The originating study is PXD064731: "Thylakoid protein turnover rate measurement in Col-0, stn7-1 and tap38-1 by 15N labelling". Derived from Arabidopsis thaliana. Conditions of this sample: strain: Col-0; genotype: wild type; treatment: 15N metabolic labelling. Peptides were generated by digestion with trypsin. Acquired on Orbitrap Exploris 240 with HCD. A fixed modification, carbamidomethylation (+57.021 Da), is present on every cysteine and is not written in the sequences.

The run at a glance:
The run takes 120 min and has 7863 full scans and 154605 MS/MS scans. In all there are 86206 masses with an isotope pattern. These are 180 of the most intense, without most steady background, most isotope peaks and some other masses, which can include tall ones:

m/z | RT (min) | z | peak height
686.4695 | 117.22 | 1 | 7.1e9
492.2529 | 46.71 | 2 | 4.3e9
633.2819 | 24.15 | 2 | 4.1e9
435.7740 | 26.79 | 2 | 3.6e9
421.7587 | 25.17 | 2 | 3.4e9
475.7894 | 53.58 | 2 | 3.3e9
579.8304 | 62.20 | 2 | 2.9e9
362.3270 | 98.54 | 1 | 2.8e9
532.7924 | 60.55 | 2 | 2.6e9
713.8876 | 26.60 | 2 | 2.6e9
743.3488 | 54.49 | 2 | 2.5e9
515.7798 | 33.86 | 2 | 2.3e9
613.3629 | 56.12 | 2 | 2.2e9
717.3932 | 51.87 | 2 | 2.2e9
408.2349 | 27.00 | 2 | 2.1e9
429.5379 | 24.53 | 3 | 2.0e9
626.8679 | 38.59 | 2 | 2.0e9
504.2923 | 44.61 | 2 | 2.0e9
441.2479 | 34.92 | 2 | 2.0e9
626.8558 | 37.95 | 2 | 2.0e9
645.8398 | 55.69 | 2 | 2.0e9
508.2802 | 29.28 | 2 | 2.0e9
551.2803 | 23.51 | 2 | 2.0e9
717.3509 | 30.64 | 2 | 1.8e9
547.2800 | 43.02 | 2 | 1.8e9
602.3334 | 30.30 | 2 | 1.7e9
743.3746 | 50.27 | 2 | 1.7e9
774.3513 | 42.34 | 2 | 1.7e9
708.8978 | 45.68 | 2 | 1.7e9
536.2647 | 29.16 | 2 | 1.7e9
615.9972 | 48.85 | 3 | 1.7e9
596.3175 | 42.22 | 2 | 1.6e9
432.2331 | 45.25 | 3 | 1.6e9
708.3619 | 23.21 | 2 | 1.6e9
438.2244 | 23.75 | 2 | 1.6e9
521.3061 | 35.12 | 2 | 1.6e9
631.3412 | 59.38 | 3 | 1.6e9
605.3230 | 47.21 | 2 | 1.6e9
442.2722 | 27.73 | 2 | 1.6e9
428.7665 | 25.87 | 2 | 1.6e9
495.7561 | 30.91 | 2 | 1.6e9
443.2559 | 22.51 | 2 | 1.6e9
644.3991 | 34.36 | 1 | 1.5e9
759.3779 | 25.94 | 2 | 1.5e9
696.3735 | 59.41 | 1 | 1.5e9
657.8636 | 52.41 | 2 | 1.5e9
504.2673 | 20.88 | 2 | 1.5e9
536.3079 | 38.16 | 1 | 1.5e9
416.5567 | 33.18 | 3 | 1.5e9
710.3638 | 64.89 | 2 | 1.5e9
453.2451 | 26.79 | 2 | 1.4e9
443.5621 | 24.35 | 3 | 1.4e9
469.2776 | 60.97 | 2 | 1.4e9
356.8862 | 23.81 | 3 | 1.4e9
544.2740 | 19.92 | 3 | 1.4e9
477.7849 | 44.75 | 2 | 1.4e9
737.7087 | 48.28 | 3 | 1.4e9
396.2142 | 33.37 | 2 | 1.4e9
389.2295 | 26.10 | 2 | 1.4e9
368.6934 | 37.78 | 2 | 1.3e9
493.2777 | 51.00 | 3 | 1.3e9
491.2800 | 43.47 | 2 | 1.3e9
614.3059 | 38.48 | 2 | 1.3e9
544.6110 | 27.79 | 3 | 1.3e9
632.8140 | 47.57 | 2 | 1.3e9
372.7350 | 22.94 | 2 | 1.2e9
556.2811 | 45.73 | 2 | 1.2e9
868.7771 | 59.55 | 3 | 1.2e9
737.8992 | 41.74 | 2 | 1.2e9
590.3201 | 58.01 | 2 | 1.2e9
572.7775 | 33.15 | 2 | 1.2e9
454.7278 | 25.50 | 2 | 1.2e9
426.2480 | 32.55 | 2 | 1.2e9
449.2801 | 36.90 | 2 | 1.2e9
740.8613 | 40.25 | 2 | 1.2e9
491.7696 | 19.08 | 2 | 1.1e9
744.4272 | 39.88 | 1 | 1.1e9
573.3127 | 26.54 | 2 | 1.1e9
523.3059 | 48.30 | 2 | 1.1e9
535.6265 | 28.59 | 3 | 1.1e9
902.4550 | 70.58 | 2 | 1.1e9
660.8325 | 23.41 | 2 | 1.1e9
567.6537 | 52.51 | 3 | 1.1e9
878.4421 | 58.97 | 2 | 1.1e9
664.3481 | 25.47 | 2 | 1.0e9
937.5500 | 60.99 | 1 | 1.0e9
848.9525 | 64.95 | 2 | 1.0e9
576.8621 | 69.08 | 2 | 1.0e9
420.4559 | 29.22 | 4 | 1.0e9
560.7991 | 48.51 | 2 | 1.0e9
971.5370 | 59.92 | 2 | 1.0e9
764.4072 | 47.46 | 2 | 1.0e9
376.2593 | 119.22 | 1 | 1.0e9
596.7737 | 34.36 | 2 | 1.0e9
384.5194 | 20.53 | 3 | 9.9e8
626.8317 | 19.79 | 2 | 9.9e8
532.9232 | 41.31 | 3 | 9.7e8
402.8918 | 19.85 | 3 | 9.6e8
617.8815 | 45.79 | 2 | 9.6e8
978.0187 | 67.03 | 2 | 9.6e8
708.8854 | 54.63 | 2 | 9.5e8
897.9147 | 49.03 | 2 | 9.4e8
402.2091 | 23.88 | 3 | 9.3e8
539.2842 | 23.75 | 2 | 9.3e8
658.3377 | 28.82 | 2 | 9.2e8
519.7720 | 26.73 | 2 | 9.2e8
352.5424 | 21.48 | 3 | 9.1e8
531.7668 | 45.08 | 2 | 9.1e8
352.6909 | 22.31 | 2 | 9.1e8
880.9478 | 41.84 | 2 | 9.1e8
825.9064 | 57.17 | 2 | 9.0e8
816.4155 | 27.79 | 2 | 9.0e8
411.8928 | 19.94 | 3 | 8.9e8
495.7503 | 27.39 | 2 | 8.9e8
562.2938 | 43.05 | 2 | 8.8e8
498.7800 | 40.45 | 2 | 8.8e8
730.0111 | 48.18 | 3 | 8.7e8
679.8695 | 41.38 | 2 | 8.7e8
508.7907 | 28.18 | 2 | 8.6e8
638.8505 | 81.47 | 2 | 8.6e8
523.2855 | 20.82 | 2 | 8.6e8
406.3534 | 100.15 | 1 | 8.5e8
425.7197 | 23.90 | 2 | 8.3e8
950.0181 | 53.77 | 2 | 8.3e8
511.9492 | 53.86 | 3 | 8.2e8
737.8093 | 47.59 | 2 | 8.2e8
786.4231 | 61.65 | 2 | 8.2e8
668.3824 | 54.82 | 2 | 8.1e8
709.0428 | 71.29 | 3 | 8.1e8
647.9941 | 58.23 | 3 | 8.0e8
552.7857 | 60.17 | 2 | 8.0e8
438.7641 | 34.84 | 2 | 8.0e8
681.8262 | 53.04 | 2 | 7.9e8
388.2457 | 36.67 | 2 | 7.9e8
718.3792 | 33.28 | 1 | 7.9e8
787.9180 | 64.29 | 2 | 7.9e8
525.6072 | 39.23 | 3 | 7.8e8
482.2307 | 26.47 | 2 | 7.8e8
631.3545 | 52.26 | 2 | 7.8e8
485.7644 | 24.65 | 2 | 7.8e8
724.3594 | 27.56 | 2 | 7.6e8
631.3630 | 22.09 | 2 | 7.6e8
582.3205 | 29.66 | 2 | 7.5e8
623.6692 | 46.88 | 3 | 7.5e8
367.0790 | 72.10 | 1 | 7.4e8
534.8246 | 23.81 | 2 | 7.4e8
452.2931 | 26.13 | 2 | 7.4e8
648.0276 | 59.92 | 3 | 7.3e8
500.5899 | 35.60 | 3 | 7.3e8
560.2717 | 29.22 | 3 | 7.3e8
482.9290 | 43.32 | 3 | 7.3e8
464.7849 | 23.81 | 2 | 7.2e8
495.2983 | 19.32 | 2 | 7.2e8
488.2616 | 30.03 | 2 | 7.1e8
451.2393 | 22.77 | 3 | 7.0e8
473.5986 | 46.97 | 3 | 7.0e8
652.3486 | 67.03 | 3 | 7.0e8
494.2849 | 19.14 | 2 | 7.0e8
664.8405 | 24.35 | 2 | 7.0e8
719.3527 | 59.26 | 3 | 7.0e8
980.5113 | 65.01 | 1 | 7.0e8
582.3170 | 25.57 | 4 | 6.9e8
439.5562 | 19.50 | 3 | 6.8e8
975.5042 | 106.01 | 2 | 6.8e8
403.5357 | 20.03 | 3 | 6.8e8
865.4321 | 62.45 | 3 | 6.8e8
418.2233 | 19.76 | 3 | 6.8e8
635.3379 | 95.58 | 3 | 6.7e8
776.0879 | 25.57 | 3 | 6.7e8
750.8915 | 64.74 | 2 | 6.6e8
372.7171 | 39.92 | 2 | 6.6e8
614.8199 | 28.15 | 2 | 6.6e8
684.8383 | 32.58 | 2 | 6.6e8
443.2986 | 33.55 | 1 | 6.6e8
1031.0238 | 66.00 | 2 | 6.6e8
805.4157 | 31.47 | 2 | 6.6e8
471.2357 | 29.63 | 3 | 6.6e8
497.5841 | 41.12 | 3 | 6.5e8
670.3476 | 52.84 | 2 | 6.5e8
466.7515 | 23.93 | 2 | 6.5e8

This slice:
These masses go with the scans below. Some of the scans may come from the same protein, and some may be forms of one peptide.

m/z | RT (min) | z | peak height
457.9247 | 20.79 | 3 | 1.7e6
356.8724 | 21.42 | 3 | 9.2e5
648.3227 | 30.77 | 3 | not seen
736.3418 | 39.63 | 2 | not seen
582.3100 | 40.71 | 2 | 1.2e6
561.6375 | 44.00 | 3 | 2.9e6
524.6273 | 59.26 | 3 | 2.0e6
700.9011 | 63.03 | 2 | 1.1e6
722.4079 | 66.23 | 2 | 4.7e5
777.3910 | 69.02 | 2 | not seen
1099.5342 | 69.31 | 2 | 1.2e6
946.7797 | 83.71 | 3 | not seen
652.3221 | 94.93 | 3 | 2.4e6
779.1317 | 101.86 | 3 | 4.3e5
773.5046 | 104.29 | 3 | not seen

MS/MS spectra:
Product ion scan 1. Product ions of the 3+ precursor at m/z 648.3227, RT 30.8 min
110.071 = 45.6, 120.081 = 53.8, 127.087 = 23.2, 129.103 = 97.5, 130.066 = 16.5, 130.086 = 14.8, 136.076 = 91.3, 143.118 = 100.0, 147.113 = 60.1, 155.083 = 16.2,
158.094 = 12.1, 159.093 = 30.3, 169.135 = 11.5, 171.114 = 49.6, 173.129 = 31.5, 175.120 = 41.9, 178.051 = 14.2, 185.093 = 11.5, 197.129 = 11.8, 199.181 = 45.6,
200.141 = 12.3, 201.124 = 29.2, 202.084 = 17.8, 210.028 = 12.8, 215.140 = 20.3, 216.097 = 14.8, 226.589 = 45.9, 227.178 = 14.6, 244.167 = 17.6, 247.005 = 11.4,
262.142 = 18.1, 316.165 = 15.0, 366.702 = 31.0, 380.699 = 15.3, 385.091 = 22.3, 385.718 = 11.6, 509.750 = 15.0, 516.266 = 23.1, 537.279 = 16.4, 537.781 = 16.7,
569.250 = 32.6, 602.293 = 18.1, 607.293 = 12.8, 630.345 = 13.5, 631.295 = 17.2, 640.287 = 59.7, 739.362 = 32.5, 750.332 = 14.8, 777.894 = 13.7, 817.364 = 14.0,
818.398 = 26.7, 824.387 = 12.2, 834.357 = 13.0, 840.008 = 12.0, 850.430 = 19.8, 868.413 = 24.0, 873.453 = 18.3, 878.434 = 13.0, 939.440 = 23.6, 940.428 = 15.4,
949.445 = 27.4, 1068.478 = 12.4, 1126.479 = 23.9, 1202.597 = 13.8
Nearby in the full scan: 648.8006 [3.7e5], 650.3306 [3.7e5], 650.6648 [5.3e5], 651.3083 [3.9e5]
Sequences that fit: {"LAHGHPFLEAEVAYCAR selected as M+2": "99%"}
Assignments: 136.076 [imm(Y)]; 640.287 [y5]; 120.081 [imm(F)]; 110.071 [imm(H)]; 175.120 [y1]; 569.250 [y4]; 739.362 [y6]; 868.413 [y7]; 939.440 [y8]; 516.266 [b5]; 537.781 [b10(2+)+i]; 537.279 [b10(2+)]; 380.699 [b7(2+)]; 1202.597 [b11]; 1068.478 [y9]; 158.094 [y1-NH3]

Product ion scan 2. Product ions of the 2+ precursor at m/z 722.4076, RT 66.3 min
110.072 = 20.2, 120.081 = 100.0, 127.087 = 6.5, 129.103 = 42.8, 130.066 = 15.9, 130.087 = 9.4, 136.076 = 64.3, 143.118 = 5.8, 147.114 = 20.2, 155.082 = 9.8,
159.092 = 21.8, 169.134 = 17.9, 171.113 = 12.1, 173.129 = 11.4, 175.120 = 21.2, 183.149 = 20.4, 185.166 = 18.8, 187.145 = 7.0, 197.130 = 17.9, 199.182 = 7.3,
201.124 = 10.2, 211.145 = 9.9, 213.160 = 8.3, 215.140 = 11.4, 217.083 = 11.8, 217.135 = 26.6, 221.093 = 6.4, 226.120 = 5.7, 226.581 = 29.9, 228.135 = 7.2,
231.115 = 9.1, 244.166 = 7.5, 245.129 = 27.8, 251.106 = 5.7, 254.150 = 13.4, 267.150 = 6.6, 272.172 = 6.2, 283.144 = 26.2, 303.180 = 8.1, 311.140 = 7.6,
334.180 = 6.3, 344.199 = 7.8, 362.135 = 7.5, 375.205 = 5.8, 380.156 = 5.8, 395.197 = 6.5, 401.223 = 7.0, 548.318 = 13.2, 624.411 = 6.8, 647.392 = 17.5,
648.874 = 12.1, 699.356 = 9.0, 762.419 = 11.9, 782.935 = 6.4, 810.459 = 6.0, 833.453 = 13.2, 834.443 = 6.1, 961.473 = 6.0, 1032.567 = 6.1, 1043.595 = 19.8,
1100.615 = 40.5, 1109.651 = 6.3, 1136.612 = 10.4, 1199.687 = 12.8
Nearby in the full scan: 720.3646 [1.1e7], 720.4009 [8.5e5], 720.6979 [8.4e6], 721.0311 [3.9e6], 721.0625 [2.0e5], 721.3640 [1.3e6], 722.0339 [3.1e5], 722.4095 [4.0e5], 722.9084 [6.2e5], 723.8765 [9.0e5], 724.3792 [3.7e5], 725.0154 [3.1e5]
Sequences that fit: {"FPVGPIADVPYLR": "99%"}
Assignments: 120.081 [imm(F)]; 136.076 [imm(Y)]; 1100.615 [y10]; 245.129 [b2]; 217.135 [a2]; 175.120 [y1]; 183.149 [PI-CO internal]; 1043.595 [y9]; 169.134 [PV-CO internal]; 197.130 [PV internal]; 647.392 [y5]; 254.150 [PVG internal]; 833.453 [y7]; 548.318 [y4]; 1199.687 [y11]; 648.874 [y12(2+)]; 762.419 [y6]; 211.145 [PI internal]; 155.082 [GP internal]; 344.199 [b3]; 401.223 [b4]; 127.087 [GP-CO internal]

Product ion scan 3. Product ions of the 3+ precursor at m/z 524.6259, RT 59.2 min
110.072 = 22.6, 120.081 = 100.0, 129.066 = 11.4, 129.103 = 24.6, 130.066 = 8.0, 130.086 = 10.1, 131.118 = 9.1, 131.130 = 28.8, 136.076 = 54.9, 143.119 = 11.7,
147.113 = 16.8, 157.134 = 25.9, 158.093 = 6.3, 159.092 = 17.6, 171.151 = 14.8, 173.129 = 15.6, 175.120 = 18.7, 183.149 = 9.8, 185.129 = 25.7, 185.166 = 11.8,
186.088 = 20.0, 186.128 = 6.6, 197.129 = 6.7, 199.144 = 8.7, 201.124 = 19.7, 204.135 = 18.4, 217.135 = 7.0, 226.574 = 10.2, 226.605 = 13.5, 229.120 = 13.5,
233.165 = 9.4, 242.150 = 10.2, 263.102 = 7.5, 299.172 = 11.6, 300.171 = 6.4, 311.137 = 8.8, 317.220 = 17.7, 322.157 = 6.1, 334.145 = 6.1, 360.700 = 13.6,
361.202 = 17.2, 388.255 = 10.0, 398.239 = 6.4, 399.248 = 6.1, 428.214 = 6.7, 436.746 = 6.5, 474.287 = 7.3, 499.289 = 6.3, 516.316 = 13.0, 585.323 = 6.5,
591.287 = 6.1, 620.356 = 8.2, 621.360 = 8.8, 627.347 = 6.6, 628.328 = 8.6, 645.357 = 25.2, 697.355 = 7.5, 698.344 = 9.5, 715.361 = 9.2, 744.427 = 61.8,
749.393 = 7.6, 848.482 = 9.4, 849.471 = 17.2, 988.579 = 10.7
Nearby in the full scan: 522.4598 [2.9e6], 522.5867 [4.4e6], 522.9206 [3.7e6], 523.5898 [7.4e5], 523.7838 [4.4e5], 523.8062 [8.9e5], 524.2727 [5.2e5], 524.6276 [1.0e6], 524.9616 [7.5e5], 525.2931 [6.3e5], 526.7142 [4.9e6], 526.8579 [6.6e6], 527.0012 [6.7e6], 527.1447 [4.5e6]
Sequences that fit: {"IALTDNSIVEQALGK": "99%"}
Assignments: 744.427 [y7]; 157.134 [a2]; 185.129 [b2]; 645.357 [y6]; 129.103 [y1-H2O]; 204.135 [y2]; 317.220 [y3]; 147.113 [y1]; 516.316 [y5]; 242.150 [ALG internal]; 130.086 [y1-NH3]; 388.255 [y4]; 698.344 [b7-NH3]; 715.361 [b7]; 628.328 [b6]; 697.355 [b7-H2O]; 428.214 [VEQA internal]; 627.347 [y6-H2O]; 499.289 [y5-NH3]

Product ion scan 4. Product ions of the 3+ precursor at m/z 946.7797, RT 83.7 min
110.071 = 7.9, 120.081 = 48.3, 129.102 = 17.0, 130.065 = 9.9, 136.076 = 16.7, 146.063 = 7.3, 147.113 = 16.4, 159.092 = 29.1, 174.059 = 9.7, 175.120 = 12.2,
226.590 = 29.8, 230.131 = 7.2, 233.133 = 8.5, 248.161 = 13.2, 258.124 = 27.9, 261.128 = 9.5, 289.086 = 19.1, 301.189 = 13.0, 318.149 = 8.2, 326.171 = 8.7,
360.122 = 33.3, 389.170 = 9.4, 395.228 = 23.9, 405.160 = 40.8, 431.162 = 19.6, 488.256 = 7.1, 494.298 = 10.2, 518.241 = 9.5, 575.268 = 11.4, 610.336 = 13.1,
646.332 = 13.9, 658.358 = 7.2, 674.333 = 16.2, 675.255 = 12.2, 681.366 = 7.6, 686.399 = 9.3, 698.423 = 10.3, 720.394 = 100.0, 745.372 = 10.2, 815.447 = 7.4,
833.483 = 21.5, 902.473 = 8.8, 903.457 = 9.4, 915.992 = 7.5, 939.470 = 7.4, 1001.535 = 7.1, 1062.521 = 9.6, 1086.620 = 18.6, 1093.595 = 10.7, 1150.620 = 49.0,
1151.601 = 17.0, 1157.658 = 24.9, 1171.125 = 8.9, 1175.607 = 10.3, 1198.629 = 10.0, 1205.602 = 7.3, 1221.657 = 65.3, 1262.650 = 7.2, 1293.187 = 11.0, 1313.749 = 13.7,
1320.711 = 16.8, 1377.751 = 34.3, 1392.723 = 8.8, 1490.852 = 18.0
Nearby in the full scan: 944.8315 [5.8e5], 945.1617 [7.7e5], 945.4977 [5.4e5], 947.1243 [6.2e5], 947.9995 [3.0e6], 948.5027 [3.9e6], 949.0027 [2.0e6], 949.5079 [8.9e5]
Sequences that fit: {"(+42.01)-MDAACSTQLIDGDGVFNVSGVDHFIK": "90%"}
Assignments: 120.081 [imm(F)]; 360.122 [b3]; 431.162 [b4]; 289.086 [b2]; 129.102 [y1-H2O]; 147.113 [y1]; 174.059 [b1]; 902.473 [y8]; 110.071 [imm(H)]; 681.366 [y12(2+)]; 815.447 [y7]; 146.063 [a1]; 1262.650 [y11]; 1001.535 [y9]

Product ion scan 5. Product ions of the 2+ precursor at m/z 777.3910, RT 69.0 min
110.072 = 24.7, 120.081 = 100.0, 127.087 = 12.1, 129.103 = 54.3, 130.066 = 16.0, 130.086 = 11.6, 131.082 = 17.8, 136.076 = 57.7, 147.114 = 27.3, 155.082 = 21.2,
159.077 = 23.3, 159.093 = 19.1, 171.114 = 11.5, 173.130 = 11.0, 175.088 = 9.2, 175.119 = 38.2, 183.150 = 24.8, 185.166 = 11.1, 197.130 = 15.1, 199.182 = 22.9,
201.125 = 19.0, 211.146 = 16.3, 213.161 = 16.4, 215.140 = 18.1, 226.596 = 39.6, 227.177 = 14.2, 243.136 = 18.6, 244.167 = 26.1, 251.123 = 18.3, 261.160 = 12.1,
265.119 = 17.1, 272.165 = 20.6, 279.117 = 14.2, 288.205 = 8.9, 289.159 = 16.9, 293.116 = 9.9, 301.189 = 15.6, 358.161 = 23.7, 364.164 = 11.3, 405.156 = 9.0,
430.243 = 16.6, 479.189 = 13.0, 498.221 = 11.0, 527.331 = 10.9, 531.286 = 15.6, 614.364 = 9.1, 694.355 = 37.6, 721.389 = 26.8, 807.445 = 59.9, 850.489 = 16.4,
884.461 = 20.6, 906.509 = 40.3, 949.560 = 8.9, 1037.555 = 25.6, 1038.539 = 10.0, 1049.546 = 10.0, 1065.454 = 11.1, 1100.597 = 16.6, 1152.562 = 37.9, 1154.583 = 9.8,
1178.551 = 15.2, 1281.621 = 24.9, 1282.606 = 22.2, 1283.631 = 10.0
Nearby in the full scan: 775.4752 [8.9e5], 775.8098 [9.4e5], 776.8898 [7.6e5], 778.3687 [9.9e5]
Sequences that fit: {"SALEDMVLYNLER selected as M+1": "99%"}
Assignments: 807.445 [y6]; 136.076 [imm(Y)]; 906.509 [y7]; 175.119 [y1]; 1152.562 [y9]; 694.355 [y5]; 244.167 [a3]; 1037.555 [y8]; 1281.621 [y10]; 358.161 [LED internal]; 159.077 [b2]; 272.165 [b3]; 131.082 [a2]; 531.286 [y4]; 498.221 [b5-H2O]

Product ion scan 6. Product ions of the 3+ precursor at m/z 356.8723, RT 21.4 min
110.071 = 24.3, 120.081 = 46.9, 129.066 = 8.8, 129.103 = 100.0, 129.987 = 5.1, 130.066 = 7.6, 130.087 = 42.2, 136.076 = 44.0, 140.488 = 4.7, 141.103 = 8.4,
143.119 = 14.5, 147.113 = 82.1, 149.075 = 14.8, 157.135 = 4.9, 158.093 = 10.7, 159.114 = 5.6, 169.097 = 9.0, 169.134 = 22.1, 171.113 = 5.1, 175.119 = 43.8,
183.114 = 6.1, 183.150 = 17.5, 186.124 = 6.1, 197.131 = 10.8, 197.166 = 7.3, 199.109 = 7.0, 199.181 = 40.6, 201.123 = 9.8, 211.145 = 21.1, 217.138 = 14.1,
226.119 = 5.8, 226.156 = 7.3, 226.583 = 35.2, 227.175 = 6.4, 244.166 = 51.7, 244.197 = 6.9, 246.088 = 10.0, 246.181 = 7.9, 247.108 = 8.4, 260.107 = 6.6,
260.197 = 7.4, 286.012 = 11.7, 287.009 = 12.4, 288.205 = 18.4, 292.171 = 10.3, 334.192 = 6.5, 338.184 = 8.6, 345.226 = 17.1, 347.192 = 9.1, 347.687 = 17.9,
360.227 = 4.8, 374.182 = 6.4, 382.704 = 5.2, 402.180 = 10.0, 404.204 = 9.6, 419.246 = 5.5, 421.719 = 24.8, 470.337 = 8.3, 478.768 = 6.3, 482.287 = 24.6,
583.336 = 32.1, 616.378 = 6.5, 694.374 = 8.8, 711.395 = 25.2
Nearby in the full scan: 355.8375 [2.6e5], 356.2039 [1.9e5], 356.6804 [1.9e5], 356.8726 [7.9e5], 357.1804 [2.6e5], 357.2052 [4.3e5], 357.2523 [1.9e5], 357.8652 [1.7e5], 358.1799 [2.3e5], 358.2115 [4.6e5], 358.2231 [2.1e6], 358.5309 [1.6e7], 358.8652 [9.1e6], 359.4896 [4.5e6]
Sequences that fit: {"LLMQTHGIR": "99%"}
Assignments: 175.119 [y1]; 199.181 [a2]; 583.336 [y5]; 711.395 [y6]; 421.719 [y7(2+)]; 482.287 [y4]; 110.071 [imm(H)]; 288.205 [y2]; 347.687 [y6-NH3(2+)]; 345.226 [y3]; 158.093 [y1-NH3]; 292.171 [y5(2+)]; 347.192 [y6-H2O(2+)]; 694.374 [y6-NH3]; 227.175 [b2]

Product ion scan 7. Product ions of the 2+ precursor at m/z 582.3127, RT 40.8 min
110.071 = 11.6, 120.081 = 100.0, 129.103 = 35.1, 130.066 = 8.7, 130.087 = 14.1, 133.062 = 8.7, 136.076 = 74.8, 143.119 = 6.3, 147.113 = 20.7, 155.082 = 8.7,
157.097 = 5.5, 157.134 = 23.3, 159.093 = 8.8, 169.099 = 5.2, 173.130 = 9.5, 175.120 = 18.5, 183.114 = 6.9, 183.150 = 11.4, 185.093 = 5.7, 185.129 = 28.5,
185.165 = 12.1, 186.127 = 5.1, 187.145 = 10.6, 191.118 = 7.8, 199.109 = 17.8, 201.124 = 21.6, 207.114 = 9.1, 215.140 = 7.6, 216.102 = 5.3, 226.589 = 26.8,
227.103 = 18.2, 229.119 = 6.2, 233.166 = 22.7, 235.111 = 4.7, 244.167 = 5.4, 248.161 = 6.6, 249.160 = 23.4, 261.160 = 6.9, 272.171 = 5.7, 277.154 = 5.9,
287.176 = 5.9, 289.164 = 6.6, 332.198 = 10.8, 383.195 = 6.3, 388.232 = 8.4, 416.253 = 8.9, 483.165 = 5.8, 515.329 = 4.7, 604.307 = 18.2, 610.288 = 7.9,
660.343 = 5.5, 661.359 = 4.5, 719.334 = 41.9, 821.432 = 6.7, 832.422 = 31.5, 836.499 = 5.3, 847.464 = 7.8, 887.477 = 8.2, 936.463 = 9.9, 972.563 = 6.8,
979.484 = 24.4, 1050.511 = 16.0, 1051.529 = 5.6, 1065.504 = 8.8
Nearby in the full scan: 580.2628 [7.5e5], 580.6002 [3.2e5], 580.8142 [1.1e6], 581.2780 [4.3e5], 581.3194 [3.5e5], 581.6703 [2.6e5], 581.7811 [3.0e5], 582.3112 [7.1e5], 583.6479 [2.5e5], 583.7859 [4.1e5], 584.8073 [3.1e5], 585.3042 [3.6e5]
Sequences that fit: {"IAFLDTDAAAR": "99%"}
Assignments: 120.081 [imm(F)]; 719.334 [y7]; 832.422 [y8]; 185.129 [b2]; 979.484 [y9]; 157.134 [a2]; 175.120 [y1]; 604.307 [y6]; 332.198 [b3]; 388.232 [y4]; 661.359 [b6]

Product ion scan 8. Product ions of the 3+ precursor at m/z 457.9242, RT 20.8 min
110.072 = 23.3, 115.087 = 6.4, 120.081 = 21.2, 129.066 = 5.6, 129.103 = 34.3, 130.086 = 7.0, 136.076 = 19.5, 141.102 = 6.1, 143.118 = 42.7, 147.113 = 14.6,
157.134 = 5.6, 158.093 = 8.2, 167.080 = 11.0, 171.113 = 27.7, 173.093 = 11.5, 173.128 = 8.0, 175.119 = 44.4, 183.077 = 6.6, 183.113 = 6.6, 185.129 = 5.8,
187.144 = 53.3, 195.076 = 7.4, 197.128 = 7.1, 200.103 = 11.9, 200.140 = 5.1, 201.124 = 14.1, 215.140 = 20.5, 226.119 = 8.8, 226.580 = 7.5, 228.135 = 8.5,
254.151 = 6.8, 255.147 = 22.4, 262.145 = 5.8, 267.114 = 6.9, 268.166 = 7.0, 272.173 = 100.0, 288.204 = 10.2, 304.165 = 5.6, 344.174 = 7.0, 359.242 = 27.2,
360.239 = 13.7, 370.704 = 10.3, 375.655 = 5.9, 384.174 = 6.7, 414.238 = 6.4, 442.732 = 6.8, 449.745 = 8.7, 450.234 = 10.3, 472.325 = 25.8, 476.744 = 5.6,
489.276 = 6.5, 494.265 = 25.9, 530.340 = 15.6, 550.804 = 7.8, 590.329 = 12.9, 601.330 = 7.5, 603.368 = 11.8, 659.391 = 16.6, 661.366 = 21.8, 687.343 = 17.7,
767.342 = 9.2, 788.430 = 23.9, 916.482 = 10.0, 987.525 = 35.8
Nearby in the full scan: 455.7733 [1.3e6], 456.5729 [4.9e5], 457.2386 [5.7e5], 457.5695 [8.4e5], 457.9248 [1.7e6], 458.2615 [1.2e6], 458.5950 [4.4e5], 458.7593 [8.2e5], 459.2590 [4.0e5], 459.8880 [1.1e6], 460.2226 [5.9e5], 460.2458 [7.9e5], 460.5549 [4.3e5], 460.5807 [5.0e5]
Sequences that fit: {"VATIAQEEGLGKR": "99%"}
Assignments: 175.119 [y1]; 143.118 [a2]; 987.525 [y9]; 171.113 [b2]; 494.265 [y9(2+)]; 788.430 [y7]; 659.391 [y6]; 530.340 [y5]; 360.239 [y3]; 590.329 [b12-H2O(2+)]; 450.234 [y8-NH3(2+)]; 916.482 [y8]; 449.745 [y8-H2O(2+)]; 228.135 [GLG internal]; 158.093 [y1-NH3]; 550.804 [y10(2+)]; 601.330 [y11(2+)]; 254.151 [b3-H2O]; 414.238 [TIAQ internal]

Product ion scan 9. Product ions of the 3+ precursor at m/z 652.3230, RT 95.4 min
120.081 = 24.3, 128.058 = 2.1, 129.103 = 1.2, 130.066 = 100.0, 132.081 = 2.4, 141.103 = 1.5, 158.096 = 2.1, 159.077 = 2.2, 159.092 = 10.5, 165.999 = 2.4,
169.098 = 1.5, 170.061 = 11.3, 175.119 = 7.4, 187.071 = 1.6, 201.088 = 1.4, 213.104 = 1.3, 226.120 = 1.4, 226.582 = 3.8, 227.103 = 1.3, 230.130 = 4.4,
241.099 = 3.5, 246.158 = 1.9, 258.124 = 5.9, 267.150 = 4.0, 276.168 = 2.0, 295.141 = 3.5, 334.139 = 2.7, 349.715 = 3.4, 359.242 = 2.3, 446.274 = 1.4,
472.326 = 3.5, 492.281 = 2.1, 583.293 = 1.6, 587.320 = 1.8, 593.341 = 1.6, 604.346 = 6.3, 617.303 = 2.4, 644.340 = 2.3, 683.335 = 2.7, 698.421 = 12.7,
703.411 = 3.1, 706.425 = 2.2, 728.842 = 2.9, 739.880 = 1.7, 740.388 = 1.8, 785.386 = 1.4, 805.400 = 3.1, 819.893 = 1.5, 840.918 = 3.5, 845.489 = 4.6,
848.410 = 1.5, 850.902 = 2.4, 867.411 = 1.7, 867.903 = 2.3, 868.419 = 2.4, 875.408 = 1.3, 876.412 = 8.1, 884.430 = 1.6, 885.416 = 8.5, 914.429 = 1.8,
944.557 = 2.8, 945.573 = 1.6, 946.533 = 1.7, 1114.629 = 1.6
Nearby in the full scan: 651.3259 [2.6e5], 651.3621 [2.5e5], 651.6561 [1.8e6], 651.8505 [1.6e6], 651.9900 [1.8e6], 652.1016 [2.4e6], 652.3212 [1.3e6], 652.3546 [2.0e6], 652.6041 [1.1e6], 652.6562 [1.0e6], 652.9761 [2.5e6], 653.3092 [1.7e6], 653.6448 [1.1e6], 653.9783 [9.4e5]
Sequences that fit: no confident match

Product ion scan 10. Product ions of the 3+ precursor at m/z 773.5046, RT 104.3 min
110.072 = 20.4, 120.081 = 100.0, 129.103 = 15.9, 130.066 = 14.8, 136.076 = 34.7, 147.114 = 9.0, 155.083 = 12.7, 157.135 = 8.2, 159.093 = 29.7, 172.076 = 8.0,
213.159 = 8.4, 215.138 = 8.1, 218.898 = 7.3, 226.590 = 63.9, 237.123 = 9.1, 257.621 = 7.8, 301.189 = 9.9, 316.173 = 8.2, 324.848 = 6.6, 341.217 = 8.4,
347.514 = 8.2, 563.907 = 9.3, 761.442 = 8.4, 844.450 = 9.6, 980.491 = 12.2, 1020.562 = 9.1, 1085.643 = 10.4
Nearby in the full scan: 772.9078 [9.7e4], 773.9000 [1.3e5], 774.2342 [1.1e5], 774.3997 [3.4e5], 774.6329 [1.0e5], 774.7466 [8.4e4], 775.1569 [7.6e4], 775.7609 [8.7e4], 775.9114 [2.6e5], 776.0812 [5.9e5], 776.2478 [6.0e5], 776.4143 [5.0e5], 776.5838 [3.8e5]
Sequences that fit: none found

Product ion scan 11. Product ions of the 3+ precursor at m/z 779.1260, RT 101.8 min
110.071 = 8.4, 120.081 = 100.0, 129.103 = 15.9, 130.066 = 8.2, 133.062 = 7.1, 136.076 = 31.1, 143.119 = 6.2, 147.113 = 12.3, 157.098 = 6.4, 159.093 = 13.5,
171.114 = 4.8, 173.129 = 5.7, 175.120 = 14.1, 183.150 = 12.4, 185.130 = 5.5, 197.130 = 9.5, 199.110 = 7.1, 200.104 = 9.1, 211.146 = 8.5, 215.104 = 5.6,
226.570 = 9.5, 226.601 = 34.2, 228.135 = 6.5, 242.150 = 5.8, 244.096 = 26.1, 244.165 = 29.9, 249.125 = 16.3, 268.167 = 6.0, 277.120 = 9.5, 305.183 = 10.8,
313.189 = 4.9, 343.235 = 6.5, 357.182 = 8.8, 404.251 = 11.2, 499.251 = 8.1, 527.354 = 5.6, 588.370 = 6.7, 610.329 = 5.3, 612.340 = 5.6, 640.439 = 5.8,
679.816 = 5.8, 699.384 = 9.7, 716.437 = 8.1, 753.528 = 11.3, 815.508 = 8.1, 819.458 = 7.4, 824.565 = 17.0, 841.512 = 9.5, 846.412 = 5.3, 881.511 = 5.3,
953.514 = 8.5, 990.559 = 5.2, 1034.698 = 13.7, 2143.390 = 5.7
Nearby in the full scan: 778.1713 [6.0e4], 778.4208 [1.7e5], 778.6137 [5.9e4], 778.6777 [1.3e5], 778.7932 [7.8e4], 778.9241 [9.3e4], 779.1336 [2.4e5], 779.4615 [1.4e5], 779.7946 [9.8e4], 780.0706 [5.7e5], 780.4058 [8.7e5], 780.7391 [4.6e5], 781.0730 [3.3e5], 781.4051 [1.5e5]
Sequences that fit: {"EFAPTTAQLLNNPLAILALVPK selected as M+1": "85%"}
Assignments: 120.081 [imm(F)]; 244.165 [y2]; 824.565 [y8]; 249.125 [a2]; 129.103 [y1-H2O]; 1034.698 [y10]; 147.113 [y1]; 753.528 [y7]; 277.120 [b2]; 499.251 [PTTAQ internal]; 343.235 [y3]; 640.439 [y6]; 527.354 [y5]; 612.340 [PTTAQL internal]; 846.412 [b8]; 313.189 [AQL internal]

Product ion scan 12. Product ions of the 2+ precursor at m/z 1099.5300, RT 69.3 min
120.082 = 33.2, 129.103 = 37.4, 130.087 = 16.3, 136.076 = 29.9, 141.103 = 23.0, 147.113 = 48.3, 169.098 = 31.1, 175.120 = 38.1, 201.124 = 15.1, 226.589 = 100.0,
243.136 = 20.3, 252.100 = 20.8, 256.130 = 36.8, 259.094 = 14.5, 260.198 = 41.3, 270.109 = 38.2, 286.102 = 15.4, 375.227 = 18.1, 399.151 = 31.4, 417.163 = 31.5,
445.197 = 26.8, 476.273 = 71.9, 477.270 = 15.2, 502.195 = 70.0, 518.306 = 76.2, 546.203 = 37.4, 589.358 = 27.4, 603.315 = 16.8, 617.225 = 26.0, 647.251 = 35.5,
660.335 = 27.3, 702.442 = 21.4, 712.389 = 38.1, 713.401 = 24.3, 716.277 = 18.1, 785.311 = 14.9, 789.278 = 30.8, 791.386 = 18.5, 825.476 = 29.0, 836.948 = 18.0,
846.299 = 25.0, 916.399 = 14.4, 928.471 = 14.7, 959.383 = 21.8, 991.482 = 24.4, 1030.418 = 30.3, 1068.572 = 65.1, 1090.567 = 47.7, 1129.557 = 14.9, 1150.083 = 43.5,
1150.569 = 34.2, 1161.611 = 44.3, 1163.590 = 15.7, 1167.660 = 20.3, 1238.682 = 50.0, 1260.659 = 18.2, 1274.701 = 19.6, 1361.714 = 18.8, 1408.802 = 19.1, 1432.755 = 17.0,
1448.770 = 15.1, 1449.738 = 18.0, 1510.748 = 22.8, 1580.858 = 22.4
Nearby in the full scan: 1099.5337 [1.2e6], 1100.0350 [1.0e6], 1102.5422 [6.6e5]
Sequences that fit: {"LDECGLSYAVVSIMGPQSSGK": "90%"}
Assignments: 147.113 [y1]; 1090.567 [y11]; 129.103 [y1-H2O]; 136.076 [imm(Y)]; 660.335 [y7]; 991.482 [y10]; 1510.748 [y15]; 791.386 [y8]; 1260.659 [y13]; 603.315 [y6]; 130.087 [y1-NH3]; 201.124 [a2]

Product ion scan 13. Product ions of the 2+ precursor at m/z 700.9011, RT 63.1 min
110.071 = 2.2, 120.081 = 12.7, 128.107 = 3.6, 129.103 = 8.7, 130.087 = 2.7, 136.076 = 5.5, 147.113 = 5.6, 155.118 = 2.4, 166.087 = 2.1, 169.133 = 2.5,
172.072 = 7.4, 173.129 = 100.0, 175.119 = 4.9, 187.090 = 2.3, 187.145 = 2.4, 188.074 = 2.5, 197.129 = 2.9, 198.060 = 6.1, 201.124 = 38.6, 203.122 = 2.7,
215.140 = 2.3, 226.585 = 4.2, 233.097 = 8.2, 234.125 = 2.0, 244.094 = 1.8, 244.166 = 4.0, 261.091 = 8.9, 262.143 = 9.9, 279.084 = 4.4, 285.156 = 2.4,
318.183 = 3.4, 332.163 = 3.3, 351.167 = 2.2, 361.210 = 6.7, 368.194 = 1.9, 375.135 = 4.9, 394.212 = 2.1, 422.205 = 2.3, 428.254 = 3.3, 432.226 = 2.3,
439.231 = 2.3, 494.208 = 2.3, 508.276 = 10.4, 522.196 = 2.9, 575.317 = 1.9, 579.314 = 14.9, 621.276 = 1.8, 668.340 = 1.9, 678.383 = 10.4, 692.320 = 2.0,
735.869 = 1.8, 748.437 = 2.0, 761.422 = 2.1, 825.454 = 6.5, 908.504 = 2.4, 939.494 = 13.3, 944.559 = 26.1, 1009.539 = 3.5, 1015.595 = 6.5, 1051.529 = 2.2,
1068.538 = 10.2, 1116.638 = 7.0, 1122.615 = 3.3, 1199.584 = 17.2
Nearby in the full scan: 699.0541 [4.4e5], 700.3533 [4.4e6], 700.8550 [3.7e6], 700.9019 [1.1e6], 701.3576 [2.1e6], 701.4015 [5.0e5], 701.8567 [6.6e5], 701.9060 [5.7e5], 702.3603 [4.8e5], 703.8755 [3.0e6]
Sequences that fit: {"GNLTAPVIFALER": "99%"}
Assignments: 944.559 [y8]; 120.081 [imm(F)]; 172.072 [b2]; 1116.638 [y10]; 1015.595 [y9]; 175.119 [y1]; 285.156 [b3]; 439.231 [b5-H2O]; 748.437 [y6]; 368.194 [b4-H2O]
Likely also present: M(+15.99)MLTFSVFPSPK (2+), giving 147.113 [y1]; 244.166 [y2]; 279.084 [b2]; 428.254 [y4]; 575.317 [y5]; 761.422 [y7]; 1009.539 [y9]; 1122.615 [y10]

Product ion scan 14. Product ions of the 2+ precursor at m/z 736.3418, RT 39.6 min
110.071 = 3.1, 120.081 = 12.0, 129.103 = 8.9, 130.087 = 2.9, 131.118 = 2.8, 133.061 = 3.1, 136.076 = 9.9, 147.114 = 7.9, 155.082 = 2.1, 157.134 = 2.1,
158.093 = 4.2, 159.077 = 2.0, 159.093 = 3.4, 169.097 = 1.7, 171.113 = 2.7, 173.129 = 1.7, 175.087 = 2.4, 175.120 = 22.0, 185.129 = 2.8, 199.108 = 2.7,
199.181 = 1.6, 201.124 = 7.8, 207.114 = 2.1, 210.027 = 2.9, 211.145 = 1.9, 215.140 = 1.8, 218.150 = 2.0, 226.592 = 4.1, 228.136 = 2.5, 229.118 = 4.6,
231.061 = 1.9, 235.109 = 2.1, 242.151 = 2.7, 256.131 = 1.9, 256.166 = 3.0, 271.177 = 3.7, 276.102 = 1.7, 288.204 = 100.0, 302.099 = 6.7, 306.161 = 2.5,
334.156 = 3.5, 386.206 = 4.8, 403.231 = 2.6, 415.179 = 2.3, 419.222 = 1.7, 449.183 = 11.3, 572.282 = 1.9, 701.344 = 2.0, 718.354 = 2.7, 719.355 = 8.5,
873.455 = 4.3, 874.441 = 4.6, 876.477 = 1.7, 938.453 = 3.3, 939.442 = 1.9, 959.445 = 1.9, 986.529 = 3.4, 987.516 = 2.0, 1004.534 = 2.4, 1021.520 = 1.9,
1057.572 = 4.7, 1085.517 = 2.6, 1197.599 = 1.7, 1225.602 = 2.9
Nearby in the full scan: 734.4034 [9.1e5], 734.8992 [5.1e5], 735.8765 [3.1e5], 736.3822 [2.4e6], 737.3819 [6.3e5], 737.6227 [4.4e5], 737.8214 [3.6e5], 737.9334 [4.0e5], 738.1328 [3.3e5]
Sequences that fit: {"MGPTFGAM(+15.99)MISGQK": "50%", "MGPTFGAMM(+15.99)ISGQK": "40%"}
The site of the modification is ambiguous.
Assignments (first sequence): 120.081 [imm(F)]; 129.103 [y1-H2O]; 147.114 [y1]; 874.441 [y9-CH4SO]; 938.453 [y9]; 130.087 [y1-NH3]; 1085.517 [y10]; 1021.520 [y10-CH4SO]; 419.222 [y4]

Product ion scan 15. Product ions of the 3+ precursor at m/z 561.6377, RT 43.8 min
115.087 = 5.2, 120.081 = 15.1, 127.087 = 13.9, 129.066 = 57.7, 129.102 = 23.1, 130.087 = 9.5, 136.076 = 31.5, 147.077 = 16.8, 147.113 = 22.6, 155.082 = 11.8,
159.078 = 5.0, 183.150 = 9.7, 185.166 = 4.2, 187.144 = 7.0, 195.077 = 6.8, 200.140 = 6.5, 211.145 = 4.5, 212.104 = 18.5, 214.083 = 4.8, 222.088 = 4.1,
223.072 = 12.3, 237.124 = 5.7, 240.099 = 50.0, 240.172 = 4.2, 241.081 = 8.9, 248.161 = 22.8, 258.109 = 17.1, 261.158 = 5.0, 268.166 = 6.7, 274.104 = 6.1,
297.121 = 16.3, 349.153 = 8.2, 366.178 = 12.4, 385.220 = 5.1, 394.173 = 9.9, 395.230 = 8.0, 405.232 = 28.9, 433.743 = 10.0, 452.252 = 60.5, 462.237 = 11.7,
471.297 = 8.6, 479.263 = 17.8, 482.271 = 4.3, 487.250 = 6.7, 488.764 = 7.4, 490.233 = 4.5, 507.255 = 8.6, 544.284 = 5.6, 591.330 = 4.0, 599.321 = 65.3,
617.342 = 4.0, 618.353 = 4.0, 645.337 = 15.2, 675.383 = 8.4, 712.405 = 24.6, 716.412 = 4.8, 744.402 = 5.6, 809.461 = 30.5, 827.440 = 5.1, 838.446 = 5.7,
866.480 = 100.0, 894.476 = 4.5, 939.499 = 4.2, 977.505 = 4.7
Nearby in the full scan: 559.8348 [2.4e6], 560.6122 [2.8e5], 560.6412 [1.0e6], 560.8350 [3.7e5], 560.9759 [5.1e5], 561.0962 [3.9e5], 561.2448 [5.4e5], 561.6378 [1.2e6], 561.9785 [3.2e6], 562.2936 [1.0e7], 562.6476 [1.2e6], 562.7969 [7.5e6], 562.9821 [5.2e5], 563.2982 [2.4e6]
Sequences that fit: {"RVEPYVTYGFPNLK": "99%"}
Assignments: 136.076 [imm(Y)]; 129.102 [y1-H2O]; 147.113 [y1]; 645.337 [b5]; 120.081 [b2-NH3(2+)]; 130.087 [y1-NH3]; 471.297 [y4]; 675.383 [y6]; 838.446 [y7]; 744.402 [b6]; 827.440 [b7-H2O]; 385.220 [b3]; 716.412 [a6]; 482.271 [b4]; 939.499 [y8]; 618.353 [y5]; 617.342 [a5]
Likely also present: EQGPLFGFTK (2+), giving 248.161 [y2]; 258.109 [b2]; 395.230 [y3]; 452.252 [y4]; 599.321 [y5]; 712.405 [y6]; 809.461 [y7]; 866.480 [y8]

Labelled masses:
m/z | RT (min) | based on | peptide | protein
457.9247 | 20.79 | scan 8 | VATIAQEEGLGKR | SDP6
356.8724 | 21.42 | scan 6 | LLMQTHGIR | EAAC
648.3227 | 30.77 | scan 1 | LAHGHPFLEAEVAYCAR selected as M+2 | SDP6
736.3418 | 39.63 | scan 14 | MGPTFGAM(+15.99)MISGQK (site uncertain) | THI1
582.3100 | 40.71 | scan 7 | IAFLDTDAAAR | SDP6
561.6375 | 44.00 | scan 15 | RVEPYVTYGFPNLK | RPL7B
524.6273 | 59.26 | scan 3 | IALTDNSIVEQALGK | RPL7B
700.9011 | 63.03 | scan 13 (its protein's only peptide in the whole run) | GNLTAPVIFALER | SPS1 (rests on one peptide)
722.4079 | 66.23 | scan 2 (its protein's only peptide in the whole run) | FPVGPIADVPYLR | BETA-OHASE 1 (rests on one peptide)
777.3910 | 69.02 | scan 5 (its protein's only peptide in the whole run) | SALEDMVLYNLER selected as M+1 | SPS1 (rests on one peptide)
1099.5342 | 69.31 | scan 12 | LDECGLSYAVVSIMGPQSSGK | RHD3
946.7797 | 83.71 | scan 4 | (+42.01)-MDAACSTQLIDGDGVFNVSGVDHFIK | RHD3
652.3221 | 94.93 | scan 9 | unknown | -
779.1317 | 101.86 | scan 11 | EFAPTTAQLLNNPLAILALVPK selected as M+1 | EAAC
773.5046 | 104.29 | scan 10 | unknown | -

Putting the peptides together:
- Scans 1, 7 and 8: 3 peptides of Glycerol-3-phosphate dehydrogenase SDP6, mitochondrial (SDP6, Q9SS48). These scans cover residues 525-554 and 571-581 of its 629 residues.
- Scans 3 and 15: 2 peptides of Large ribosomal subunit protein uL30y (RPL7B, P60040). These scans cover residues 129-142 and 161-175 of its 242 residues.
- Scans 4 and 12: 2 peptides of Protein ROOT HAIR DEFECTIVE 3 (RHD3, P93042). These scans cover residues 1-26 and 30-50 of its 802 residues.
- Scans 5 and 13: 2 peptides of Solanesyl diphosphate synthase 1, chloroplastic (SPS1, Q8S948). These scans cover residues 321-333 and 392-404 of its 406 residues.
- Scans 6 and 11: 2 peptides of Probable envelope ADP,ATP carrier protein, chloroplastic (EAAC, O65023). These scans cover residues 65-86 and 113-121 of its 381 residues.